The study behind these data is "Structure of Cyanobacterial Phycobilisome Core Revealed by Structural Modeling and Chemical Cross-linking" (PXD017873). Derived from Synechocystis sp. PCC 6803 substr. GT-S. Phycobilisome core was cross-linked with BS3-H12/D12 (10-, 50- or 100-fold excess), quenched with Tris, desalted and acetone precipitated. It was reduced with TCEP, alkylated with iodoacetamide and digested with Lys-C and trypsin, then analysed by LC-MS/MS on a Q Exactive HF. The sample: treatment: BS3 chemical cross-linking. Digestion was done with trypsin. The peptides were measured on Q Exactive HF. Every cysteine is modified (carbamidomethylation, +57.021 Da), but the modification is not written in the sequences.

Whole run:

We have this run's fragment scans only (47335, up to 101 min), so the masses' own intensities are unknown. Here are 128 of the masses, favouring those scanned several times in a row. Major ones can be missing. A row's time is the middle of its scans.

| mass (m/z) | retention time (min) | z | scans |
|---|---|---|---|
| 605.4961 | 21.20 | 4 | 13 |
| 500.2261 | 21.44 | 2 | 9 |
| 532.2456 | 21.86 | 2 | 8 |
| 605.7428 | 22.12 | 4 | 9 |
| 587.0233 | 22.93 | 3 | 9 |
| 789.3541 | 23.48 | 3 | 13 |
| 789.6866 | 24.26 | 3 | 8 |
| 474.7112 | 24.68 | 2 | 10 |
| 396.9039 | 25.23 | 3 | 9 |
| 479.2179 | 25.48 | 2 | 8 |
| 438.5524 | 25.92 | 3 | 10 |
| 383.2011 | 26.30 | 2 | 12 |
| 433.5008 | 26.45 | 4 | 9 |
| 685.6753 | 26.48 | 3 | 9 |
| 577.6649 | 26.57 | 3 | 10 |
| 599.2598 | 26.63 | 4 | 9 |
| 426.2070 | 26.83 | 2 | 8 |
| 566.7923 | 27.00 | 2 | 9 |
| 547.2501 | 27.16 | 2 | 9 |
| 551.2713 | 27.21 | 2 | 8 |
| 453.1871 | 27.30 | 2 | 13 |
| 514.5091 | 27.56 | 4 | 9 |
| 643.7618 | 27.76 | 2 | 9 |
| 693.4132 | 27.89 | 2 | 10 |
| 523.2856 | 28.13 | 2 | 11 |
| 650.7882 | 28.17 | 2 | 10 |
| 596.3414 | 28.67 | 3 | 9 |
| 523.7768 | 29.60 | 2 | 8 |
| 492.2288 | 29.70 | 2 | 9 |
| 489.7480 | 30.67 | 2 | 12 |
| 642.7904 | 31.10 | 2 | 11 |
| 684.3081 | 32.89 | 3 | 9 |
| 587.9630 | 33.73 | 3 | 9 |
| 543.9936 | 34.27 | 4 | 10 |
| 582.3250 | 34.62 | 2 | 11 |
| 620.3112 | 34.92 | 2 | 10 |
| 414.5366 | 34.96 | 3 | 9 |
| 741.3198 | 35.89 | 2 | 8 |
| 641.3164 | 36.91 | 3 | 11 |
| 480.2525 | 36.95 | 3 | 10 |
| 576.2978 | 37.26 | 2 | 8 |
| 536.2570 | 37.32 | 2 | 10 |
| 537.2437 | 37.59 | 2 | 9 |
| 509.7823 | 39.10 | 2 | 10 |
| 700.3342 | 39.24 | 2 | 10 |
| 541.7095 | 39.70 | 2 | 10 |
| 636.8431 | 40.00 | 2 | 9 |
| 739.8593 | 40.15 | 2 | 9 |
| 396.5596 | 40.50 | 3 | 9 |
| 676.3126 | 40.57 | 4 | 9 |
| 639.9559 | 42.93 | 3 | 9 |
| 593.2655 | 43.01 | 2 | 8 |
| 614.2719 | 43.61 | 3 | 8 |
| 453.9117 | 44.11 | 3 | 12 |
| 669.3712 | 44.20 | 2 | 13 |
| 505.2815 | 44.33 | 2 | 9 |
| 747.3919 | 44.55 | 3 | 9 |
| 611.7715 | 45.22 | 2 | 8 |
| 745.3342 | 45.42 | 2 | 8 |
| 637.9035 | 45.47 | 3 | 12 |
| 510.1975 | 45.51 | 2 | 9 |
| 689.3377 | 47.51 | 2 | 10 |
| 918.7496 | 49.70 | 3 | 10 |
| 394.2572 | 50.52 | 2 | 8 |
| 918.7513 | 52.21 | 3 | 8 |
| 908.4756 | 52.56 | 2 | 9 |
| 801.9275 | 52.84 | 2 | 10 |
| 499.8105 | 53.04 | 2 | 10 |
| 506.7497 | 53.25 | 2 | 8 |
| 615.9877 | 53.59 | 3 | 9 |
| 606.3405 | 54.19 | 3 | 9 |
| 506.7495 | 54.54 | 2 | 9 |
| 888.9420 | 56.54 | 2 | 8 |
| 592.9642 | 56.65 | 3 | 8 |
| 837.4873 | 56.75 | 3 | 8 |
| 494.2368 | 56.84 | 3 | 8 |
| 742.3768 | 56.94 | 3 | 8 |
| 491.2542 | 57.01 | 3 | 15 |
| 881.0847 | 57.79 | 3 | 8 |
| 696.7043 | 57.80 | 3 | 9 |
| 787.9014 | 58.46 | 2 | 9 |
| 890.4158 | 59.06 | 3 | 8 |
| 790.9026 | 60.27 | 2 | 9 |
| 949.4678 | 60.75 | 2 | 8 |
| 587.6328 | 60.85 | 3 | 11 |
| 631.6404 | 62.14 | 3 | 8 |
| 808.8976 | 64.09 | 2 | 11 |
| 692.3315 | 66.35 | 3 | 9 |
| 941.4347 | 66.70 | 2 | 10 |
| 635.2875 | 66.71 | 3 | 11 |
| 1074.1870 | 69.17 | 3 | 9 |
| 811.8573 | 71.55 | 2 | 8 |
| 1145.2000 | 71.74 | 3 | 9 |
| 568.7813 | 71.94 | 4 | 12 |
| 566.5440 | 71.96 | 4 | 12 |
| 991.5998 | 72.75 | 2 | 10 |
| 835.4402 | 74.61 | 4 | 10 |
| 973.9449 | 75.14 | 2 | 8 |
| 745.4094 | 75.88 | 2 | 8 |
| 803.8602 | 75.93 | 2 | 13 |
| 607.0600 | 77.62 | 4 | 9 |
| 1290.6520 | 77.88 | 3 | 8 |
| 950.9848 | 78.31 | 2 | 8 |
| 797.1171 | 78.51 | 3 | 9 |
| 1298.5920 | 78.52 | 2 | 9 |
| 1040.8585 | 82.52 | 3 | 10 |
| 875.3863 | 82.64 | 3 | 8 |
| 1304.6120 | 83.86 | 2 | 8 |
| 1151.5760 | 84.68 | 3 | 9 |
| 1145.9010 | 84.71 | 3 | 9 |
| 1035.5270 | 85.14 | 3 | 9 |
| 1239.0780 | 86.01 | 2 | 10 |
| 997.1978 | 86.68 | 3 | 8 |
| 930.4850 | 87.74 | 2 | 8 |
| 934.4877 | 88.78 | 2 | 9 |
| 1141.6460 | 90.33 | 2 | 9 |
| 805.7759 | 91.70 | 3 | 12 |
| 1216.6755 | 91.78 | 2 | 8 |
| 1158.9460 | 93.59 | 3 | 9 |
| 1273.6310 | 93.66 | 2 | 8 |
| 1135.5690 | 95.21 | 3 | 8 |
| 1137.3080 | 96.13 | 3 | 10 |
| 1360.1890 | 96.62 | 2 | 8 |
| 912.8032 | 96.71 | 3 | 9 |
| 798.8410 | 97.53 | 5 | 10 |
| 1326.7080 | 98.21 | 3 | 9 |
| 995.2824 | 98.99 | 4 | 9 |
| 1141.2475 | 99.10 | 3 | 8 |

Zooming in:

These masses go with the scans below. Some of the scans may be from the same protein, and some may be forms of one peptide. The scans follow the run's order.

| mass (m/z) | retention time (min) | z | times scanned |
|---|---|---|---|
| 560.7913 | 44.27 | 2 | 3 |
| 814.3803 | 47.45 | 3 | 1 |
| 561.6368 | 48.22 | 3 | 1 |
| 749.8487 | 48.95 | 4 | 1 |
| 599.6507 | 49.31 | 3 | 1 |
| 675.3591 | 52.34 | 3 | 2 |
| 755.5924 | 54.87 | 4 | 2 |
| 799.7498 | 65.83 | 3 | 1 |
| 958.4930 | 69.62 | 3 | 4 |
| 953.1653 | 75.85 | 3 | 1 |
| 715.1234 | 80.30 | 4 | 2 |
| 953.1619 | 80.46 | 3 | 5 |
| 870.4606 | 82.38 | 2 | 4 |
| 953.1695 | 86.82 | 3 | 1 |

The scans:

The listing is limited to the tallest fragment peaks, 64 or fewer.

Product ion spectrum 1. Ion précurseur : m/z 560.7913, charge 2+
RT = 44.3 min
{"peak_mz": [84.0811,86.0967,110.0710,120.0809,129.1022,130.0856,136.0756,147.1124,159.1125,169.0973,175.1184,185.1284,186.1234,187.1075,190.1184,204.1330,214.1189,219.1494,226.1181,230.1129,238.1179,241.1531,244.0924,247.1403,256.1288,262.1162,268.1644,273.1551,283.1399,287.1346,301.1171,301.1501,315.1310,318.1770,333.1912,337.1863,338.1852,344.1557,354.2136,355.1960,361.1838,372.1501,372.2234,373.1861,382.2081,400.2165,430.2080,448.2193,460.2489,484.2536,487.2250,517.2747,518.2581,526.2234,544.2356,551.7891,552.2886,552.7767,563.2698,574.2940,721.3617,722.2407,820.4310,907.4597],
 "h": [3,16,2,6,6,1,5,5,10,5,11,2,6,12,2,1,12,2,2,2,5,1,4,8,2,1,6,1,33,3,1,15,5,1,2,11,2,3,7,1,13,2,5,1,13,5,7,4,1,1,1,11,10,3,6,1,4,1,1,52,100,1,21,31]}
Peak identities: 120.08: imm F | 159.11: int(VS-CO) | 169.10: int(VS-H2O) | 175.12: y1 | 186.12: a3 | 187.11: int(VS) | 214.12: b3 | 262.12: int(FGG) | 273.16: a4 | 283.14: b4-H2O | 287.13: y2-NH3 | 301.15: b4 | 344.16: y3-NH3 | 361.18: y3 | 372.22: a5 | 382.21: b5-H2O | 400.22: b5 | 460.25: y4 | 517.27: y5 | 551.79: parent-H2O 2+ | 574.29: y6 | 721.36: y7 | 820.43: y8 | 907.46: y9
Suggested sequence: GGVSVFGGVGER
Probability correct: 0.99
Protein: ATP synthase subunit beta (atpD, P26527)

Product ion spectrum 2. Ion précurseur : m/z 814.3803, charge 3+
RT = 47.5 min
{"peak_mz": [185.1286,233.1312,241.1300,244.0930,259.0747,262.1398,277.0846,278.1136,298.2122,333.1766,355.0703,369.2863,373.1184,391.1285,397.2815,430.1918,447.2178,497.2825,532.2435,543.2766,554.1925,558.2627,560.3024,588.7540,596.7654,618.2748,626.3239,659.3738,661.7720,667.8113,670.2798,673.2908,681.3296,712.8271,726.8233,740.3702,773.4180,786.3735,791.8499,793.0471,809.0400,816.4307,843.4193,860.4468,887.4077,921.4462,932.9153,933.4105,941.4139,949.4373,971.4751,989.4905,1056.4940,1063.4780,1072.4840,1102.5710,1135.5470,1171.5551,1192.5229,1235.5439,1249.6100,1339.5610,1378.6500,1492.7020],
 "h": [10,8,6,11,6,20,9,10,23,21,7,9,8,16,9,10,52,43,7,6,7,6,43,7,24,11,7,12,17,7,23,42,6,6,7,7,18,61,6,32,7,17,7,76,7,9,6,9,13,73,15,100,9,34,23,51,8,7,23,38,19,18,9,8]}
Peak identities: 241.13: b2-NH3 | 244.09: int(NE) | 259.07: int(EM[Oxidation]-H2O) | 262.14: y2 | 277.08: int(EM[Oxidation]) | 278.11: int(YN) | 333.18: y3 | 373.12: int(NEM[Oxidation]-H2O) | 391.13: int(NEM[Oxidation]) | 430.19: y4-NH3 | 447.22: y4 | 532.24: b9 2+ | 543.28: y5-NH3 | 554.19: int(YNEM[Oxidation]) | 558.26: b5 | 560.30: y5 | 596.77: b10 2+ | 659.37: y6 | 661.77: b11-NH3 2+ | 670.28: b11 2+ | 673.29: b6 | 726.82: b12 2+ | 773.42: y7 | 786.37: b7 | 793.05: parent-CH4SO 3+ | 843.42: y8-NH3 | 860.45: y8 | 921.45: a8 | 941.41: b16 2+ | 949.44: b8 | 971.48: y9-H2O | 989.49: y9 | 1063.48: b9 | 1102.57: y10 | 1192.52: b10 | 1249.61: y11 | 1339.56: b11 | 1378.65: y12 | 1492.70: y13
Suggested sequence: TREGNDLYNEM[Oxidation]IESNVINADK
Probability correct: 0.99
Protein: ATP synthase subunit beta (atpD, P26527)

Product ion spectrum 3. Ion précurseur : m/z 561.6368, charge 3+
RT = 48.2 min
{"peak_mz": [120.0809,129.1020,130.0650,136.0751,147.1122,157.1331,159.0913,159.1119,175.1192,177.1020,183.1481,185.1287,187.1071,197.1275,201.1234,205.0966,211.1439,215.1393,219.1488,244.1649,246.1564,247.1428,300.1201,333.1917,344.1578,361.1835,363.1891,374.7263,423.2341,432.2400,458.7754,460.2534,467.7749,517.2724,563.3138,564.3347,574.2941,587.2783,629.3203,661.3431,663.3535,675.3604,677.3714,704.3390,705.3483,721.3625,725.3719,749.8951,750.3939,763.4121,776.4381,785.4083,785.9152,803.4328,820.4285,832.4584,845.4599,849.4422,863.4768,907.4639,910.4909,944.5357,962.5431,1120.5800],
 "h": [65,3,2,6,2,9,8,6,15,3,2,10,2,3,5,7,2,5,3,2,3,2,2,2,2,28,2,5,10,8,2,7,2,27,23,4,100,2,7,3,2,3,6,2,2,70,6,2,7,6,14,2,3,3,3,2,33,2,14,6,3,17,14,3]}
Relative to scan 1, this peptide measures about 562.32 Da heavier. Recurring here: that scan's y1, y3, y4, y5, y6, y7, y8 and y9. Shifted by that mass: that scan's b3 to 776.44 (b8 here), b4 to 863.48 (b9 here), b5 to 962.54 (b10 here).
Peak identities: 120.08: imm F | 157.13: a2 | 159.11: int(VS-CO) | 175.12: y1 | 177.10: int(FG-CO) | 185.13: b2 | 187.11: int(VS) | 205.10: int(FG) | 219.15: int(VF-CO) | 247.14: int(VF) | 344.16: y3-NH3 | 361.18: y3 | 423.23: b9-H2O 2+ | 432.24: b9 2+ | 460.25: y4 | 517.27: y5 | 574.29: y6 | 629.32: y13 2+ | 677.37: b7 | 704.34: y7-NH3 | 721.36: y7 | 749.90: y15 2+ | 776.44: b8 | 785.41: y16 2+ | 785.92: y16 2+ isotope | 820.43: y8 | 845.46: b9-H2O | 863.48: b9 | 907.46: y9 | 944.54: b10-H2O | 962.54: b10 | 1120.58: y12
Suggested sequence: IAIQHGGVSVFGGVGER
Probability correct: 0.99
Protein: ATP synthase subunit beta (atpD, P26527)

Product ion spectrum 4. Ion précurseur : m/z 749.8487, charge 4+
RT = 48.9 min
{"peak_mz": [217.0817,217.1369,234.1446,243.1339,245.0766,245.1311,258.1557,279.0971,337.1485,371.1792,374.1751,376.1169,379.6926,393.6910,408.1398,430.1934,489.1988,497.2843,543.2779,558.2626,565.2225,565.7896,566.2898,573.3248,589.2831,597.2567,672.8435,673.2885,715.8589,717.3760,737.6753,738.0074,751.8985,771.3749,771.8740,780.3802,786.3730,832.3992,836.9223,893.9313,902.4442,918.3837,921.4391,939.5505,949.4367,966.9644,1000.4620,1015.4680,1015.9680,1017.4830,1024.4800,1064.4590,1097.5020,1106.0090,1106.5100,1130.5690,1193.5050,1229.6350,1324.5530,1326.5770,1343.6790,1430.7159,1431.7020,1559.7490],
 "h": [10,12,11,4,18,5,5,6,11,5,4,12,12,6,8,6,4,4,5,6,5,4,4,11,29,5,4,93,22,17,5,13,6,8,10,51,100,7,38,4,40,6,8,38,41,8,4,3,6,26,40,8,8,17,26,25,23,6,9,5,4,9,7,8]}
Against scan 2, this peptide measures about 555.25 Da heavier. The peaks in common include scan 2's b5, b6, b7 and b8.
Peak identities: 217.08: int(ES) | 217.14: int(MI-CO) | 234.14: y2 | 243.13: int(IE) | 245.08: int(N[Deamidated]E) | 245.13: int(MI) | 258.16: b2 | 279.10: int(YN[Deamidated]) | 337.15: b6 2+ | 374.18: int(EMI) | 376.12: int(N[Deamidated]EM) | 393.69: b7 2+ | 408.14: int(YN[Deamidated]E) | 430.19: int(ESNV) | 489.20: int(N[Deamidated]EMI) | 558.26: b5 | 565.79: y10 2+ | 566.29: y10 2+ isotope | 589.28: y5 | 597.26: b10 2+ | 673.29: b6 | 715.86: y13 2+ | 717.38: y6 | 737.68: y19 3+ | 738.01: y19 3+ isotope | 771.37: y14-H2O 2+ | 771.87: y14-NH3 2+ | 780.38: y14 2+ | 786.37: b7 | 832.40: y7 | 836.92: y15 2+ | 893.93: y16-NH3 2+ | 902.44: y16 2+ | 921.44: a8 | 949.44: b8 | 966.96: y17 2+ | 1000.46: y9-NH3 | 1015.47: y18-H2O 2+ | 1015.97: y18-NH3 2+ | 1017.48: y9 | 1024.48: y18 2+ | 1064.46: b9 | 1097.50: y19-NH3 2+ | 1106.01: y19 2+ | 1106.51: y19 2+ isotope | 1130.57: y10 | 1193.51: b10 | 1229.64: y11 | 1324.55: b11 | 1343.68: y12 | 1430.72: y13 | 1559.75: y14
Suggested sequence: TREGNDLYN[Deamidated]EMIESNVINADKPEESK
Probability correct: 0.99
Protein: ATP synthase subunit beta (atpD, P26527)

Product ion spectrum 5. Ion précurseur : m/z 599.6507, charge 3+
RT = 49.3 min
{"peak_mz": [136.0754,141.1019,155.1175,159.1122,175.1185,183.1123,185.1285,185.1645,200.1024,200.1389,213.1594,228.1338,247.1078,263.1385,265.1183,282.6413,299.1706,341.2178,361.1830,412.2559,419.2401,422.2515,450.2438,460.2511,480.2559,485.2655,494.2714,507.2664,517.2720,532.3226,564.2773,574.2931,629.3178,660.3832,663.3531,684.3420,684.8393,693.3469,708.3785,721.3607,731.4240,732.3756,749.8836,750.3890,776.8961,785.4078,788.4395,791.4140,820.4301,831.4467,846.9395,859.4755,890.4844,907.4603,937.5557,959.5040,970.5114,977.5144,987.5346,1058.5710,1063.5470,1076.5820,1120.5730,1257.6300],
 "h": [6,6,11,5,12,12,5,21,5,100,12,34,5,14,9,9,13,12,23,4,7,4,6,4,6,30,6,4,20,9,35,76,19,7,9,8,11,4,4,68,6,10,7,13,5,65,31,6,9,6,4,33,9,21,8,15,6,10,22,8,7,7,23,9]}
Relative to scan 3, the neutral mass is about 114.04 Da heavier. Shared peaks include that scan's y6, y7, y8, y9, y12, y13 2+, y15 2+ and y16 2+. Moved by the same mass: that scan's b2 to 299.17 (b3 here), b7 to 791.41 (b8 here), b8 to 890.48 (b9 here), b9 to 977.51 (b10 here), b10 to 1076.58 (b11 here).
Peak identities: 175.12: y1 | 185.13: int(IA) | 200.14: a2 | 228.13: b2 | 299.17: b3 | 361.18: y3 | 412.26: b4 | 450.24: int(AIQH) | 460.25: y4 | 480.26: b10-H2O 2+ | 517.27: y5 | 574.29: y6 | 629.32: y13 2+ | 684.34: y14-H2O 2+ | 684.84: y14-NH3 2+ | 693.35: y14 2+ | 721.36: y7 | 749.88: y15 2+ | 776.90: y16-NH3 2+ | 785.41: y16 2+ | 791.41: b8 | 820.43: y8 | 890.48: b9 | 907.46: y9 | 959.50: b10-H2O | 977.51: b10 | 1058.57: b11-H2O | 1063.55: y11 | 1076.58: b11 | 1120.57: y12 | 1257.63: y13
Suggested sequence: NIAIQHGGVSVFGGVGER
Probability correct: 0.99
Protein: ATP synthase subunit beta (atpD, P26527)

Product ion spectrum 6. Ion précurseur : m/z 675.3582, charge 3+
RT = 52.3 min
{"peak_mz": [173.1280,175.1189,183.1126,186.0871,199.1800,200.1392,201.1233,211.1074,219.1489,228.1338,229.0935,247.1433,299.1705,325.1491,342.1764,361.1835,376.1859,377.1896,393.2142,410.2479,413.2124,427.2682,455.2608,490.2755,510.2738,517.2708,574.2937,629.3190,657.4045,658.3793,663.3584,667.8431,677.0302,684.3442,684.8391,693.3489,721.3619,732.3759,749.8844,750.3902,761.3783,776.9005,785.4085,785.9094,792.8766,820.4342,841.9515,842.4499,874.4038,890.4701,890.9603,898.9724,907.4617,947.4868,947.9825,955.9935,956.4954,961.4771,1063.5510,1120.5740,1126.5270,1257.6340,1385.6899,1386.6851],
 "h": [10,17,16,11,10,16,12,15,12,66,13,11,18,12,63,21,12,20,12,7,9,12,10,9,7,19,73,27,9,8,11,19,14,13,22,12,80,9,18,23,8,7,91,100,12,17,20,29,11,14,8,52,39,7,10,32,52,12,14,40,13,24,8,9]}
Relative to scan 5, the neutral mass is about 227.12 Da heavier. Recurring here: that scan's y9, y11, y12, y13, y13 2+, y14 2+, y15 2+ and y16 2+. Moved by the same mass: scan 5's b2 to 455.26 (b4 here).
Peak identities: 175.12: y1 | 200.14: a2 | 211.11: b2-NH3 | 219.15: int(VF-CO) | 228.13: b2 | 229.09: int(NN) | 247.14: int(VF) | 299.17: int(NIA) | 325.15: b3-NH3 | 342.18: b3 | 361.18: y3 | 413.21: int(NNIA) | 427.27: a4 | 455.26: b4 | 517.27: y5 | 574.29: y6 | 629.32: y13 2+ | 684.34: y14-H2O 2+ | 684.84: y14-NH3 2+ | 693.35: y14 2+ | 721.36: y7 | 749.88: y15 2+ | 750.39: y15 2+ isotope | 776.90: y16-NH3 2+ | 785.41: y16 2+ | 785.91: y16 2+ isotope | 820.43: y8 | 841.95: y17 2+ | 842.45: y17 2+ isotope | 898.97: y18 2+ | 907.46: y9 | 947.49: y19-NH3 2+ | 947.98: y19-NH3 2+ isotope | 955.99: y19 2+ | 956.50: y19 2+ isotope | 1063.55: y11 | 1120.57: y12 | 1257.63: y13 | 1385.69: y14 | 1386.69: y14 isotope
Suggested sequence: INNIAIQHGGVSVFGGVGER
Probability correct: 0.99
Protein: ATP synthase subunit beta (atpD, P26527)

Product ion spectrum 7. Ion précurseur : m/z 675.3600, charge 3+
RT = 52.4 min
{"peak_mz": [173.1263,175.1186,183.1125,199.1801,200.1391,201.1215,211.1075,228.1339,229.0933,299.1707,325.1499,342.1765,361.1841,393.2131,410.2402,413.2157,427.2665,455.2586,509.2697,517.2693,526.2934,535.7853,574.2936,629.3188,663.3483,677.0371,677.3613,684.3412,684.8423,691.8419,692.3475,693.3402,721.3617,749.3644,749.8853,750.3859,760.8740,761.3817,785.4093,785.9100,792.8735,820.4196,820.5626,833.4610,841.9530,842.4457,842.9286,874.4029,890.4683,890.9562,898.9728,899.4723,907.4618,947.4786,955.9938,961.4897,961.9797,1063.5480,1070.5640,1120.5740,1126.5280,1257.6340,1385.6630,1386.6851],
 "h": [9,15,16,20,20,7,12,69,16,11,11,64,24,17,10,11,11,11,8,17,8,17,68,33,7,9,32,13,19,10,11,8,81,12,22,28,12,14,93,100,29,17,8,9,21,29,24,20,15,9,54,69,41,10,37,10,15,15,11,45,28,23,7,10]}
Same precursor as scan 6 and at about the same time. The peaks in common include that scan's y12, y13, y13 2+, y15 2+, y16 2+, y17 2+, y18 2+ and y19 2+.
Peak identities: 175.12: y1 | 200.14: a2 | 211.11: b2-NH3 | 228.13: b2 | 229.09: int(NN) | 299.17: int(NIA) | 325.15: b3-NH3 | 342.18: b3 | 361.18: y3 | 413.22: int(NNIA) | 427.27: a4 | 455.26: b4 | 509.27: b5-NH3 | 517.27: y5 | 526.29: b5 | 574.29: y6 | 629.32: y13 2+ | 684.34: y14-H2O 2+ | 684.84: y14-H2O 2+ isotope | 721.36: y7 | 749.89: y15 2+ | 750.39: y15 2+ isotope | 785.41: y16 2+ | 785.91: y16 2+ isotope | 841.95: y17 2+ | 898.97: y18 2+ | 899.47: y18 2+ isotope | 907.46: y9 | 947.48: y19-NH3 2+ | 955.99: y19 2+ | 1063.55: y11 | 1120.57: y12 | 1257.63: y13
Suggested sequence: INNIAIQHGGVSVFGGVGER
Probability correct: 0.99
Protein: ATP synthase subunit beta (atpD, P26527)

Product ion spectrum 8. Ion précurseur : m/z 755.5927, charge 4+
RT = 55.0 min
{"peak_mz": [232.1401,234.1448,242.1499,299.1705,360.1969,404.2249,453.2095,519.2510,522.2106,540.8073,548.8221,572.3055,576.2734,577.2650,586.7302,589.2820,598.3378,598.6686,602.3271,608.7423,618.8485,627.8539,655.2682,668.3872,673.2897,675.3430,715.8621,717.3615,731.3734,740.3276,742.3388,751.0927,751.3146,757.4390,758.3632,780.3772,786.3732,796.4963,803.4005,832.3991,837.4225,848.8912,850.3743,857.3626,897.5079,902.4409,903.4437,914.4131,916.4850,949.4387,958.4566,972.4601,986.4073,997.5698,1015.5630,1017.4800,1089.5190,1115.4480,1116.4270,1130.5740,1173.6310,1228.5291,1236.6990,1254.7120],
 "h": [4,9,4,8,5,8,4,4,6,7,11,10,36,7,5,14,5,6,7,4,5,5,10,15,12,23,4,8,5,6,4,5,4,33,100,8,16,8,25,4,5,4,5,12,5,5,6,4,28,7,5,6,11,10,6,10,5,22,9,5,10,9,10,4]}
Peak identities: 234.14: y2 | 589.28: y5 | 608.74: b10 2+ | 655.27: b6-H2O | 673.29: b6 | 715.86: y13 2+ | 751.09: parent-H2O 4+ | 780.38: y14 2+ | 786.37: b7 | 832.40: y7 | 902.44: y16 2+ | 903.44: y8 | 949.44: b8 | 1017.48: y9 | 1130.57: y10
Suggested sequence: TREGNDLYNEMIESNVINADKPEESK + an aluminium ion in place of three protons (+23.958 Da) (site open)
Probability correct: 0.40
Protein: ATP synthase subunit beta (atpD, P26527), if the peptide is right

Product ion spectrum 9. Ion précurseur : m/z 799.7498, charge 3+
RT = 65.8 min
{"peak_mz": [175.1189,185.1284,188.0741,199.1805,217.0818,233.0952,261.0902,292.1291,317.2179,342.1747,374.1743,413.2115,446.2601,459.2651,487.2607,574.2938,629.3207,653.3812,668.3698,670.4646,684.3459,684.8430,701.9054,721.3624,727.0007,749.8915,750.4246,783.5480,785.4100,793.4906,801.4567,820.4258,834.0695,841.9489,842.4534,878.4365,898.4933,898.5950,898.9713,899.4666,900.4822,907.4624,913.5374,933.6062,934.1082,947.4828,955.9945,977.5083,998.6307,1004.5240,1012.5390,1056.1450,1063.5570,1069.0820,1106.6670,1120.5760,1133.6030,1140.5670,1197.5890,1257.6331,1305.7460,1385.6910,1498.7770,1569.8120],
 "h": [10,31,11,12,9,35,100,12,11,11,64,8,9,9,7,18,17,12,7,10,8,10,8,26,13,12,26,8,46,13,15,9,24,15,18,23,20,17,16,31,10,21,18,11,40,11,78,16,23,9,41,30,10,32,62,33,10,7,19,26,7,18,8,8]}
Compared with scan 7, the neutral mass is about 373.17 Da heavier. The peaks in common include scan 7's y12, y13, y13 2+, y15 2+, y16 2+, y17 2+, y18 2+ and y19 2+. Shifted by that mass: that scan's b5 to 899.47 (b8 here).
Peak identities: 175.12: y1 | 185.13: int(IA) | 233.10: a2 | 261.09: b2 | 342.17: int(INN) | 374.17: b3 | 413.21: int(NNIA) | 459.27: a4 | 487.26: b4 | 574.29: y6 | 629.32: y13 2+ | 684.35: y14-H2O 2+ | 684.84: y14-NH3 2+ | 721.36: y7 | 749.89: y15 2+ | 785.41: y16 2+ | 820.43: y8 | 841.95: y17 2+ | 842.45: y17 2+ isotope | 898.97: y18 2+ | 899.47: b8 | 907.46: y9 | 947.48: y19-NH3 2+ | 955.99: y19 2+ | 1063.56: y11 | 1069.08: y21 2+ | 1120.58: y12 | 1133.60: y22 2+ | 1257.63: y13 | 1385.69: y14 | 1498.78: y15 | 1569.81: y16
Suggested sequence: MELINNIAIQHGGVSVFGGVGER
Probability correct: 0.99
Protein: ATP synthase subunit beta (atpD, P26527)

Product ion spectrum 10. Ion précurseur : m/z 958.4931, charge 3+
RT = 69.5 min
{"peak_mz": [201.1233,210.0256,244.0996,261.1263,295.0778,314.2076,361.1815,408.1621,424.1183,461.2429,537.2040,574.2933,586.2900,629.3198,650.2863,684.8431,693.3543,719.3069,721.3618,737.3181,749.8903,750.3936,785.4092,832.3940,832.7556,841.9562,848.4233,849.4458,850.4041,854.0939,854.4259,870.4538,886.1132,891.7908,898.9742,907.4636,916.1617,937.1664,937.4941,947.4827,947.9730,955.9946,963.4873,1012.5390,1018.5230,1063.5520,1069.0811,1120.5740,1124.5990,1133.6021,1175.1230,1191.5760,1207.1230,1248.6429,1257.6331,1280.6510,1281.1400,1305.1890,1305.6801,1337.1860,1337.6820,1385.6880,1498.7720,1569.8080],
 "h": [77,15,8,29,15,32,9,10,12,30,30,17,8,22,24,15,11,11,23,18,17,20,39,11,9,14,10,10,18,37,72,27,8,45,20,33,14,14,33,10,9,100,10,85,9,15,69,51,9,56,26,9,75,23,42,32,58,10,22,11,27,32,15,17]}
Relative to scan 9, the neutral mass is about 476.23 Da heavier. Recurring here: scan 9's y15 2+, y16, y16 2+, y17 2+, y18 2+, y19 2+, y21 2+ and y22 2+. Moved by the same mass: that scan's b2 to 737.32 (b6 here), b3 to 850.40 (b7 here), b4 to 963.49 (b8 here).
Peak identities: 201.12: b2 | 261.13: int(IM[Oxidation]) | 295.08: int(M[Oxidation]M[Oxidation]) | 314.21: b3 | 361.18: y3 | 408.16: int(IM[Oxidation]M[Oxidation]) | 424.12: int(M[Oxidation]M[Oxidation]E) | 461.24: b4 | 537.20: int(IM[Oxidation]M[Oxidation]E) | 574.29: y6 | 629.32: y13 2+ | 684.84: y14-NH3 2+ | 693.35: y14 2+ | 719.31: b6-H2O | 721.36: y7 | 737.32: b6 | 749.89: y15 2+ | 750.39: y15 2+ isotope | 785.41: y16 2+ | 832.39: b7-H2O | 841.96: y17 2+ | 850.40: b7 | 854.09: y24 3+ | 854.43: y24 3+ isotope | 891.79: y25 3+ | 898.97: y18 2+ | 907.46: y9 | 937.17: parent-CH4SO 3+ | 937.49: parent-CH4SO 3+ isotope | 947.48: y19-NH3 2+ | 955.99: y19 2+ | 963.49: b8 | 1012.54: y20 2+ | 1018.52: b19-H2O 2+ | 1063.55: y11 | 1069.08: y21 2+ | 1120.57: y12 | 1124.60: y22-H2O 2+ | 1133.60: y22 2+ | 1175.12: y23-CH4SO 2+ | 1191.58: b10 | 1207.12: y23 2+ | 1248.64: b24-NH3 2+ | 1257.63: y13 | 1337.19: y25 2+ | 1337.68: y25 2+ isotope | 1385.69: y14 | 1498.77: y15 | 1569.81: y16
Suggested sequence: TVIM[Oxidation]M[Oxidation]ELINNIAIQHGGVSVFGGVGER
Probability correct: 0.99
Protein: ATP synthase subunit beta (atpD, P26527)

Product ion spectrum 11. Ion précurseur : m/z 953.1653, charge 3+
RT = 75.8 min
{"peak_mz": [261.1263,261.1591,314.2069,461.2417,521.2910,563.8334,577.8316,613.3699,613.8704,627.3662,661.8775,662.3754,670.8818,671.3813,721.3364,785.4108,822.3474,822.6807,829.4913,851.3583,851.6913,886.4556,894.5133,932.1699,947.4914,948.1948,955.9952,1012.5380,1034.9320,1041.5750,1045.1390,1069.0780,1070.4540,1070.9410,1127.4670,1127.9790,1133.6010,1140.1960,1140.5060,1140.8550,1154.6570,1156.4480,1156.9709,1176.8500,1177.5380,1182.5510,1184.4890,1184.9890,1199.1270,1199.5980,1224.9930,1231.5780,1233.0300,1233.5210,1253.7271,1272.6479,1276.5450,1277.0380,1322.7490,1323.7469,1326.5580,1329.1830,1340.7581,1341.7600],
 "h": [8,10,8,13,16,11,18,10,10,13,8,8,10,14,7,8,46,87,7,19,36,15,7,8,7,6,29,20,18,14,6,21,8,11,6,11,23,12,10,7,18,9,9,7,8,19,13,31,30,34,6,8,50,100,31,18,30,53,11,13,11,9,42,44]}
Compared with scan 10, the neutral mass is about 15.98 Da lighter. Recurring here: that scan's b3, b4, y16 2+, y19 2+, y20 2+ and y22 2+. Shifted by that mass, divided by the ion's charge: scan 10's b6 to 721.34, b8 to 947.49, y23 2+ to 1199.13, y25 2+ to 1329.18, y25 3+ to 886.46.
Peak identities: 314.21: b3 | 461.24: b4 | 721.34: b6 | 785.41: y16 2+ | 886.46: y25 3+ | 947.49: b8 | 956.00: y19 2+ | 1012.54: y20 2+ | 1069.08: b20 2+ | 1133.60: y22 2+ | 1199.13: y23 2+ | 1199.60: b23 2+ | 1272.65: y24 2+ | 1329.18: y25 2+
Suggested sequence: TVIM[Oxidation]MELINNIAIQHGGVSVFGGVGER
Probability correct: 0.90
Protein: ATP synthase subunit beta (atpD, P26527)

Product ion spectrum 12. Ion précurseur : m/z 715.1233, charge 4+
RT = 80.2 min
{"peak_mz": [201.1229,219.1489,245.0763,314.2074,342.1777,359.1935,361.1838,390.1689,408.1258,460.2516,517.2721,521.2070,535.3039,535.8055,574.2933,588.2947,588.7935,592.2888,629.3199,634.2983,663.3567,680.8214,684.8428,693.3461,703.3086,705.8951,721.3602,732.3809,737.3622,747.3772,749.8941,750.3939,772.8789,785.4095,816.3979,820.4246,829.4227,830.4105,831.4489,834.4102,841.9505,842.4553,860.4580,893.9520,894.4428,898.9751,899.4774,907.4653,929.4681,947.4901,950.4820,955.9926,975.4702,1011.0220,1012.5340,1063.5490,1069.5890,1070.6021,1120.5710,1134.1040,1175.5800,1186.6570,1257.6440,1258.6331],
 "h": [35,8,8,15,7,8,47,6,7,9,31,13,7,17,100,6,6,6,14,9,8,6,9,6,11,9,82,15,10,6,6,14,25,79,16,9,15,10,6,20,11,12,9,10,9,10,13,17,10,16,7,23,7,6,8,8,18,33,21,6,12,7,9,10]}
Same neutral mass as scan 11, at another charge, but 4 min later. A modification may sit on another residue here, which would move the fragments between the two sites. Recurring here: scan 11's b3, b8, y16 2+, y19 2+ and y20 2+.
Peak identities: 201.12: b2 | 314.21: b3 | 342.18: int(INN) | 361.18: y3 | 390.17: int(M[Oxidation]EL) | 408.13: int(MM[Oxidation]E) | 460.25: y4 | 517.27: y5 | 521.21: int(IMM[Oxidation]E) | 574.29: y6 | 592.29: b5 | 629.32: y13 2+ | 684.84: y14-NH3 2+ | 693.35: y14 2+ | 703.31: b6-H2O | 721.36: y7 | 749.89: y15 2+ | 785.41: y16 2+ | 816.40: b7-H2O | 820.42: y8 | 834.41: b7 | 841.95: y17 2+ | 842.46: y17 2+ isotope | 860.46: b15-H2O 2+ | 898.98: y18 2+ | 899.48: y18 2+ isotope | 907.47: y9 | 947.49: b8 | 955.99: y19 2+ | 1011.02: b19-NH3 2+ | 1012.53: y20 2+ | 1063.55: y11 | 1120.57: y12 | 1175.58: b10 | 1257.64: y13
Suggested sequence: TVIMM[Oxidation]ELINNIAIQHGGVSVFGGVGER
Probability correct: 0.60
Close rivals: TVIM[Oxidation]MELINNIAIQHGGVSVFGGVGER (0.35)
Too few site-determining ions to place the modification firmly.
Protein: ATP synthase subunit beta (atpD, P26527)

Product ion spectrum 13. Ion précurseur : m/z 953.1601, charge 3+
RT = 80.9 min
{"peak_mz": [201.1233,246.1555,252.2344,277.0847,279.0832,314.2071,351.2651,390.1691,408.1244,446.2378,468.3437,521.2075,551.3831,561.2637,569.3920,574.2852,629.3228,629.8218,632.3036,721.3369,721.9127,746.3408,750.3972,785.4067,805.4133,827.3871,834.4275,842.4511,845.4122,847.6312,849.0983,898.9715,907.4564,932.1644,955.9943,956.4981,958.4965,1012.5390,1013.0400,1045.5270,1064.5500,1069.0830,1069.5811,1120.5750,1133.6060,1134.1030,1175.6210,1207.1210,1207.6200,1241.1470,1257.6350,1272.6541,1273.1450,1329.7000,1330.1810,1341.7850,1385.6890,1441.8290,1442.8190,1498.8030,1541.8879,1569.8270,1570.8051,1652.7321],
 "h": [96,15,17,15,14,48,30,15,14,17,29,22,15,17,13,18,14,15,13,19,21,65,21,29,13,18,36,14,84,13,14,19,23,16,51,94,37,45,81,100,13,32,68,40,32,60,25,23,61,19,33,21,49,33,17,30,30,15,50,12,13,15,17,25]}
The same precursor as scan 11, but 5 min later. A modification may sit on another residue here, which would move the fragments between the two sites. Shared peaks include scan 11's b3, b6, y16 2+, y19 2+, y20 2+, y22 2+ and y24 2+.
Peak identities: 201.12: b2 | 314.21: b3 | 390.17: int(M[Oxidation]EL) | 408.12: int(MM[Oxidation]E) | 521.21: int(IMM[Oxidation]E) | 574.29: y6 | 629.32: y13 2+ | 629.82: y13 2+ isotope | 721.34: b6 | 785.41: y16 2+ | 898.97: y18 2+ | 907.46: y9 | 955.99: y19 2+ | 956.50: y19 2+ isotope | 1012.54: y20 2+ | 1013.04: y20 2+ isotope | 1045.53: y11-H2O | 1069.08: y21 2+ | 1069.58: y21 2+ isotope | 1120.58: y12 | 1133.61: y22 2+ | 1134.10: b21-NH3 2+ | 1207.12: y23 2+ | 1207.62: y23 2+ isotope | 1257.64: y13 | 1272.65: y24 2+ | 1273.15: y24 2+ isotope | 1385.69: y14 | 1498.80: y15 | 1569.83: y16
Suggested sequence: TVIMM[Oxidation]ELINNIAIQHGGVSVFGGVGER
Probability correct: 0.95
Close rivals: TVIM[Oxidation]MELINNIAIQHGGVSVFGGVGER (0.05)
Too few site-determining ions to place the modification firmly.
Protein: ATP synthase subunit beta (atpD, P26527)

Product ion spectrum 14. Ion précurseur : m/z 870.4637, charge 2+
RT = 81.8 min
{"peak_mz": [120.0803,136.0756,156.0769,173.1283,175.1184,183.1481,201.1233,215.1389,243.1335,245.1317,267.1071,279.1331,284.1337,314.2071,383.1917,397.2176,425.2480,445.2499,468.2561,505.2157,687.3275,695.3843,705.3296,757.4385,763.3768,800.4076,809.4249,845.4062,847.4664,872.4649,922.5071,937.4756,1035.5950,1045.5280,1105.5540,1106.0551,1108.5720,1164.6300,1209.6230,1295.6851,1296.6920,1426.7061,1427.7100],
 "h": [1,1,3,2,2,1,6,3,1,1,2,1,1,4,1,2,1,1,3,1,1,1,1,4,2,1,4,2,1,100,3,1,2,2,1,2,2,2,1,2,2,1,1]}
Peak identities: 156.08: y1 | 173.13: a2 | 201.12: b2 | 267.11: y2-NH3 | 284.13: y2 | 314.21: b3 | 397.22: y3 | 445.25: b4 | 468.26: y4 | 505.22: int(IMME) | 687.33: b6-H2O | 695.38: y6 | 705.33: b6 | 800.41: b7-H2O | 809.42: y7 | 922.51: y8 | 1035.60: y9 | 1045.53: b9 | 1164.63: y10 | 1295.69: y11 | 1296.69: y11 isotope | 1426.71: y12 | 1427.71: y12 isotope
Suggested sequence: TVIMMELINNIAIQH
Probability correct: 0.99
Protein: ATP synthase subunit beta (atpD, P26527)

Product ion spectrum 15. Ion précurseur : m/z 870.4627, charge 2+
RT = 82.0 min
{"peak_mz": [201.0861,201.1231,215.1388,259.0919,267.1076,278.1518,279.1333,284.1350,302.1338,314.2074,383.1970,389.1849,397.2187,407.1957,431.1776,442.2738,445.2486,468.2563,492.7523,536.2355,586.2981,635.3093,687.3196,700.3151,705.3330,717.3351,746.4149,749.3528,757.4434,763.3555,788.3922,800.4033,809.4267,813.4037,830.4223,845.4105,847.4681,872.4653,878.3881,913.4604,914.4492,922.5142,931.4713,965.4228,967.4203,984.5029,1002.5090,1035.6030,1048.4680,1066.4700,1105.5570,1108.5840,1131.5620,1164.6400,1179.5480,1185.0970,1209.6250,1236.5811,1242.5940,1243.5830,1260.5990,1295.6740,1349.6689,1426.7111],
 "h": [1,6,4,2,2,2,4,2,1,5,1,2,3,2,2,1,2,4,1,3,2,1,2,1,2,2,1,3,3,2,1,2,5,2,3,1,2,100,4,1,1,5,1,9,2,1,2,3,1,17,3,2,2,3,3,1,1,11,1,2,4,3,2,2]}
The same precursor as scan 14 and at about the same time. Shared peaks include scan 14's y3, y4, y7, y8, y9, y10, y11 and y12.
Peak identities: 201.12: b2 | 267.11: y2-NH3 | 284.14: y2 | 314.21: b3 | 397.22: y3 | 445.25: b4 | 468.26: y4 | 687.32: b6-H2O | 705.33: b6 | 800.40: b7-H2O | 809.43: y7 | 922.51: y8 | 1035.60: y9 | 1164.64: y10 | 1295.67: y11 | 1426.71: y12
Suggested sequence: TVIMMELINNIAIQH
Probability correct: 0.99
Protein: ATP synthase subunit beta (atpD, P26527)

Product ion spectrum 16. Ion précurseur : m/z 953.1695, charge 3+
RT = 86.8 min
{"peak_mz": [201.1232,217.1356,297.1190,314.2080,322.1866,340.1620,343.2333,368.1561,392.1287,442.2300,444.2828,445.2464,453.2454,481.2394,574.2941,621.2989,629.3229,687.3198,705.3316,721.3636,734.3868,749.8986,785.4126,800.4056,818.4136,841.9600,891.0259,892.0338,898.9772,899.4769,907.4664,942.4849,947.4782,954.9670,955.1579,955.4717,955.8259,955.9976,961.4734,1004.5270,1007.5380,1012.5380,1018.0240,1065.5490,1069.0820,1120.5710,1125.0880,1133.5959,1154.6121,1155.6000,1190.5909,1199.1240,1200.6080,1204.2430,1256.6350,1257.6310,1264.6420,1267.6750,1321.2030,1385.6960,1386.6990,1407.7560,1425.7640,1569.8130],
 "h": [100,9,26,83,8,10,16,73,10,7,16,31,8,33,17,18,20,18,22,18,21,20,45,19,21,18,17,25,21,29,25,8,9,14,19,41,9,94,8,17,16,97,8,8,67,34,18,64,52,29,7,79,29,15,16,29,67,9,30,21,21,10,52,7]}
Same precursor as scan 11, but 11 min later. Recurring here: that scan's b3, y16 2+, y19 2+, y20 2+, y22 2+ and y23 2+.
Peak identities: 201.12: b2 | 314.21: b3 | 574.29: y6 | 629.32: y13 2+ | 721.36: y7 | 749.90: y15 2+ | 785.41: y16 2+ | 841.96: y17 2+ | 898.98: y18 2+ | 899.48: y18 2+ isotope | 907.47: y9 | 956.00: y19 2+ | 1012.54: y20 2+ | 1120.57: y12 | 1125.09: y22-NH3 2+ | 1133.60: y22 2+ | 1199.12: y23 2+ | 1257.63: y13 | 1385.70: y14 | 1386.70: y14 isotope | 1569.81: y16
Suggested sequence: TVIM[Oxidation]MELINNIAIQHGGVSVFGGVGER
Probability correct: 0.50
Close rivals: TVIMM[Oxidation]ELINNIAIQHGGVSVFGGVGER (0.40)
Too few site-determining ions to place the modification firmly.
Protein: ATP synthase subunit beta (atpD, P26527)

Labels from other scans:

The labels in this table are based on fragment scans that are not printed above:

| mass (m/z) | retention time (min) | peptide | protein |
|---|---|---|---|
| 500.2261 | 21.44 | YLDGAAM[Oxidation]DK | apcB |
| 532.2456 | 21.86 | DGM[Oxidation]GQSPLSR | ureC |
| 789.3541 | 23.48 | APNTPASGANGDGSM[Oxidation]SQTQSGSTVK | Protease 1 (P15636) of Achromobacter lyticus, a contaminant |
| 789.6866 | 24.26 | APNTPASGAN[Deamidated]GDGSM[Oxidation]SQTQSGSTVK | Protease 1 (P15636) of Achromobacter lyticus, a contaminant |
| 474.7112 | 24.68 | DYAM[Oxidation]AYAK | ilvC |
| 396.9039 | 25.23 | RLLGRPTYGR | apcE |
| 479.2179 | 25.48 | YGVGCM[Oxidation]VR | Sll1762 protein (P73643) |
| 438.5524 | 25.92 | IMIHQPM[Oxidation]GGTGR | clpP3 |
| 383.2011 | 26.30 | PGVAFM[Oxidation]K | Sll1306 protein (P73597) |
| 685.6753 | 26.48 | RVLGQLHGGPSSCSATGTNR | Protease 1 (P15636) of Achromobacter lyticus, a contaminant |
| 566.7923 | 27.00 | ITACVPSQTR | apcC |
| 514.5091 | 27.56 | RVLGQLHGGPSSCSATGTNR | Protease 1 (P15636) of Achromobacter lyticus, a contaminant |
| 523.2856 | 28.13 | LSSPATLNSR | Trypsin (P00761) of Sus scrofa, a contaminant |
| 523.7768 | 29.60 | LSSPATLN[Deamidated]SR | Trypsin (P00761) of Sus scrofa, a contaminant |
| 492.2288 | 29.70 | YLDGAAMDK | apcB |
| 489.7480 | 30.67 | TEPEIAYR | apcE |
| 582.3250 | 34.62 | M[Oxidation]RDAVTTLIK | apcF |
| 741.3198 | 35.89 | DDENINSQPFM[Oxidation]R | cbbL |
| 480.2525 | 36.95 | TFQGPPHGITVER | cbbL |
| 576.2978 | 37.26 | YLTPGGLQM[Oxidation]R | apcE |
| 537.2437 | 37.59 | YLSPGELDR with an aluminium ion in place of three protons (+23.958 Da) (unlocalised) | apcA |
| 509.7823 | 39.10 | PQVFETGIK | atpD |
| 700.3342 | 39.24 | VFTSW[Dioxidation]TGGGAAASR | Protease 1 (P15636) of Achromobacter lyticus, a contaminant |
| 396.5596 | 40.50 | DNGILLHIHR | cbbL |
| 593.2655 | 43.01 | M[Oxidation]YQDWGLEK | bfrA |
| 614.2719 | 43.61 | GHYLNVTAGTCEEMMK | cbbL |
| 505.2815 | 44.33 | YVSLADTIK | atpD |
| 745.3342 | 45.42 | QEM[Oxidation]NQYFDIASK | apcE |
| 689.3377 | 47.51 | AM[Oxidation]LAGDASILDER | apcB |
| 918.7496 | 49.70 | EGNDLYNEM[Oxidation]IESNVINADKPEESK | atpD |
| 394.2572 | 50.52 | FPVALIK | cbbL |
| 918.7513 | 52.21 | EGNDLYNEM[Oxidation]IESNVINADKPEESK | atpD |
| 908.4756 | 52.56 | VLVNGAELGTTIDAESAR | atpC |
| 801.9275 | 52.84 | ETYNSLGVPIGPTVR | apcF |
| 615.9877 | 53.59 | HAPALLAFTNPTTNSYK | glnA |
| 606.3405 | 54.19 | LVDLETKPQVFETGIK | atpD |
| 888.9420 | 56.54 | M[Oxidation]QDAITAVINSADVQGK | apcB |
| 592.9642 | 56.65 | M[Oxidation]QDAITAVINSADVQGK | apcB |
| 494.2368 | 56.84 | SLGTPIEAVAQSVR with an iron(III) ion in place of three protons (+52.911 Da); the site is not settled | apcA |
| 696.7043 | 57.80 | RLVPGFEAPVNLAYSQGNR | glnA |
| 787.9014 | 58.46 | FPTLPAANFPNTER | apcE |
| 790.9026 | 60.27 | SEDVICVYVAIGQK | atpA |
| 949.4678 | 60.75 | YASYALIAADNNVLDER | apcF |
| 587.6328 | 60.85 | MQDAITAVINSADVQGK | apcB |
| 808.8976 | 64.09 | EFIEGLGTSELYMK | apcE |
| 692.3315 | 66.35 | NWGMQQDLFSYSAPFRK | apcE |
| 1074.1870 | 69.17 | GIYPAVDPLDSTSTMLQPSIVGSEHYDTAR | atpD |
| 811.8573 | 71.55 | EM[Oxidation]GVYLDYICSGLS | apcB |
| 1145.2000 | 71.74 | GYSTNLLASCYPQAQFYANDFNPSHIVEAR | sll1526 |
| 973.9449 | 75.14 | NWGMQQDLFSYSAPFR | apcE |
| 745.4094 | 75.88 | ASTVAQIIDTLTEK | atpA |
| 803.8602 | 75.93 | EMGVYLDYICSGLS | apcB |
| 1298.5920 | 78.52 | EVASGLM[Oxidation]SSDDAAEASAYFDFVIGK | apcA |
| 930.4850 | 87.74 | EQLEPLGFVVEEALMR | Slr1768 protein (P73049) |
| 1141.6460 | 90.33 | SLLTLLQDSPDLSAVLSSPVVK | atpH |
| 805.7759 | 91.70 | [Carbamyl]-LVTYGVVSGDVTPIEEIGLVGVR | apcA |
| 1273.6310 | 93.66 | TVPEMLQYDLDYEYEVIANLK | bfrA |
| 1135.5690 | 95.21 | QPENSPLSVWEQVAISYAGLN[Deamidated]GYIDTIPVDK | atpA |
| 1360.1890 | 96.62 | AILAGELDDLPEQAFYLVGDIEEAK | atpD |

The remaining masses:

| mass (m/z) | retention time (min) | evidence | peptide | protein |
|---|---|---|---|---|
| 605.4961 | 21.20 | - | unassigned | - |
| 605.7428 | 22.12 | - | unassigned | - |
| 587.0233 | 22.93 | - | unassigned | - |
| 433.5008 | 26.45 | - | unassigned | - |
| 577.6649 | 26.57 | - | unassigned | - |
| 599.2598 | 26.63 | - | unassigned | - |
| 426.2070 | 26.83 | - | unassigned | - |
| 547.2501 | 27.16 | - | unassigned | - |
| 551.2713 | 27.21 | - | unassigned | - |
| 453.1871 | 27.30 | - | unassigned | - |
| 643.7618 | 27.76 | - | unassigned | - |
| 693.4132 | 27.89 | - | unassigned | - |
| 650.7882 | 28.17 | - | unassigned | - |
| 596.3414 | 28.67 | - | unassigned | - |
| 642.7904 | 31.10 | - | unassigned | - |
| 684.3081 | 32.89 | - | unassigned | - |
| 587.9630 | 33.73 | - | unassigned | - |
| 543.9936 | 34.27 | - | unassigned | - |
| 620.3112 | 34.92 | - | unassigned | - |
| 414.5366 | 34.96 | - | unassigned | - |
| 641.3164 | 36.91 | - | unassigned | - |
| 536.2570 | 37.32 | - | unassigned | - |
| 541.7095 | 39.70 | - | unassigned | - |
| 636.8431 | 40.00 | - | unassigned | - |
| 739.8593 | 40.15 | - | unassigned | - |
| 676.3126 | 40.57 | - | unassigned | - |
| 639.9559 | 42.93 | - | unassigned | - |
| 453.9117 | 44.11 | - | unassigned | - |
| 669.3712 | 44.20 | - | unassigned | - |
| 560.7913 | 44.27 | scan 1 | GGVSVFGGVGER | atpD |
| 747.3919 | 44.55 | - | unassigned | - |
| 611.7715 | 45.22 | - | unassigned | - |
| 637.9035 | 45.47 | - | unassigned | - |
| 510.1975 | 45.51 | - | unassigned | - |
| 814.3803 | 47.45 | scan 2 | TREGNDLYNEM[Oxidation]IESNVINADK | atpD |
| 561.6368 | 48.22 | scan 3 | IAIQHGGVSVFGGVGER | atpD |
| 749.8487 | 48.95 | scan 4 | TREGNDLYN[Deamidated]EMIESNVINADKPEESK | atpD |
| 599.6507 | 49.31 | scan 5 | NIAIQHGGVSVFGGVGER | atpD |
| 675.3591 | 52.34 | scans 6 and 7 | INNIAIQHGGVSVFGGVGER | atpD |
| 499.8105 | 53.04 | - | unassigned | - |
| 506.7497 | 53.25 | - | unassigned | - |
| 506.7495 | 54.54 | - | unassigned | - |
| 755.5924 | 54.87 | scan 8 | TREGNDLYNEMIESNVINADKPEESK, carrying an aluminium ion in place of three protons (+23.958 Da) at an undetermined site (only a guess) | atpD, if the peptide is right |
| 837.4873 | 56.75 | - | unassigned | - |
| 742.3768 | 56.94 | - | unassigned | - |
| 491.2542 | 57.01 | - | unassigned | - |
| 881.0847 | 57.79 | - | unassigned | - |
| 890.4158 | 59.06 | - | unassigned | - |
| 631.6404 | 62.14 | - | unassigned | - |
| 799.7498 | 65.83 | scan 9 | MELINNIAIQHGGVSVFGGVGER | atpD |
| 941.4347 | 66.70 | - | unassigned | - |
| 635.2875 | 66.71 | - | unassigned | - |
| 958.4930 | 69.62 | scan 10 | TVIM[Oxidation]M[Oxidation]ELINNIAIQHGGVSVFGGVGER | atpD |
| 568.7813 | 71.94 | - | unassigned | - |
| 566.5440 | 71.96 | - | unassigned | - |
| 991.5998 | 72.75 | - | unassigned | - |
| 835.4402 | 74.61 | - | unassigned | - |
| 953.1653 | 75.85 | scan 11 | TVIM[Oxidation]MELINNIAIQHGGVSVFGGVGER | atpD |
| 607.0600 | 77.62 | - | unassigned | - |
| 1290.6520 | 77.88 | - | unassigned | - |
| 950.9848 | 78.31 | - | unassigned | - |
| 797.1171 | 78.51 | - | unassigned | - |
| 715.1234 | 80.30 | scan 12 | TVIMM[Oxidation]ELINNIAIQHGGVSVFGGVGER (site uncertain) | atpD |
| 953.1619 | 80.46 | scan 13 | TVIMM[Oxidation]ELINNIAIQHGGVSVFGGVGER (site uncertain) | atpD |
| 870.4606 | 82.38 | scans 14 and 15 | TVIMMELINNIAIQH | atpD |
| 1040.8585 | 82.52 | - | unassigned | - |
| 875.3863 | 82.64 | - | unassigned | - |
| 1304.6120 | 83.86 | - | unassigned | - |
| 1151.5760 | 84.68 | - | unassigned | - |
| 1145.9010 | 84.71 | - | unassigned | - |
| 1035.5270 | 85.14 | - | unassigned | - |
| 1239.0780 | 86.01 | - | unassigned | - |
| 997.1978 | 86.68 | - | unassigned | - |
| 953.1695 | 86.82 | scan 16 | TVIM[Oxidation]MELINNIAIQHGGVSVFGGVGER (site uncertain) | atpD |
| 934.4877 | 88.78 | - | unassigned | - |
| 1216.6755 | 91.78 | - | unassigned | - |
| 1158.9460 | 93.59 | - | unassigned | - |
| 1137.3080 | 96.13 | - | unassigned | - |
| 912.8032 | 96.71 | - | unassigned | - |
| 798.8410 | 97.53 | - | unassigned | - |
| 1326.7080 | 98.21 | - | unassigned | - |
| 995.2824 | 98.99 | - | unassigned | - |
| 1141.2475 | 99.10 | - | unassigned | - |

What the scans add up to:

- Scans 1, 2, 3, 4, 5, 6, 7, 9, 10, 11, 12, 13, 14, 15 and 16: 9 peptides of ATP synthase subunit beta (atpD, P26527). These scans cover residues 169-221 of its 483 residues. Scan 8 may belong here too.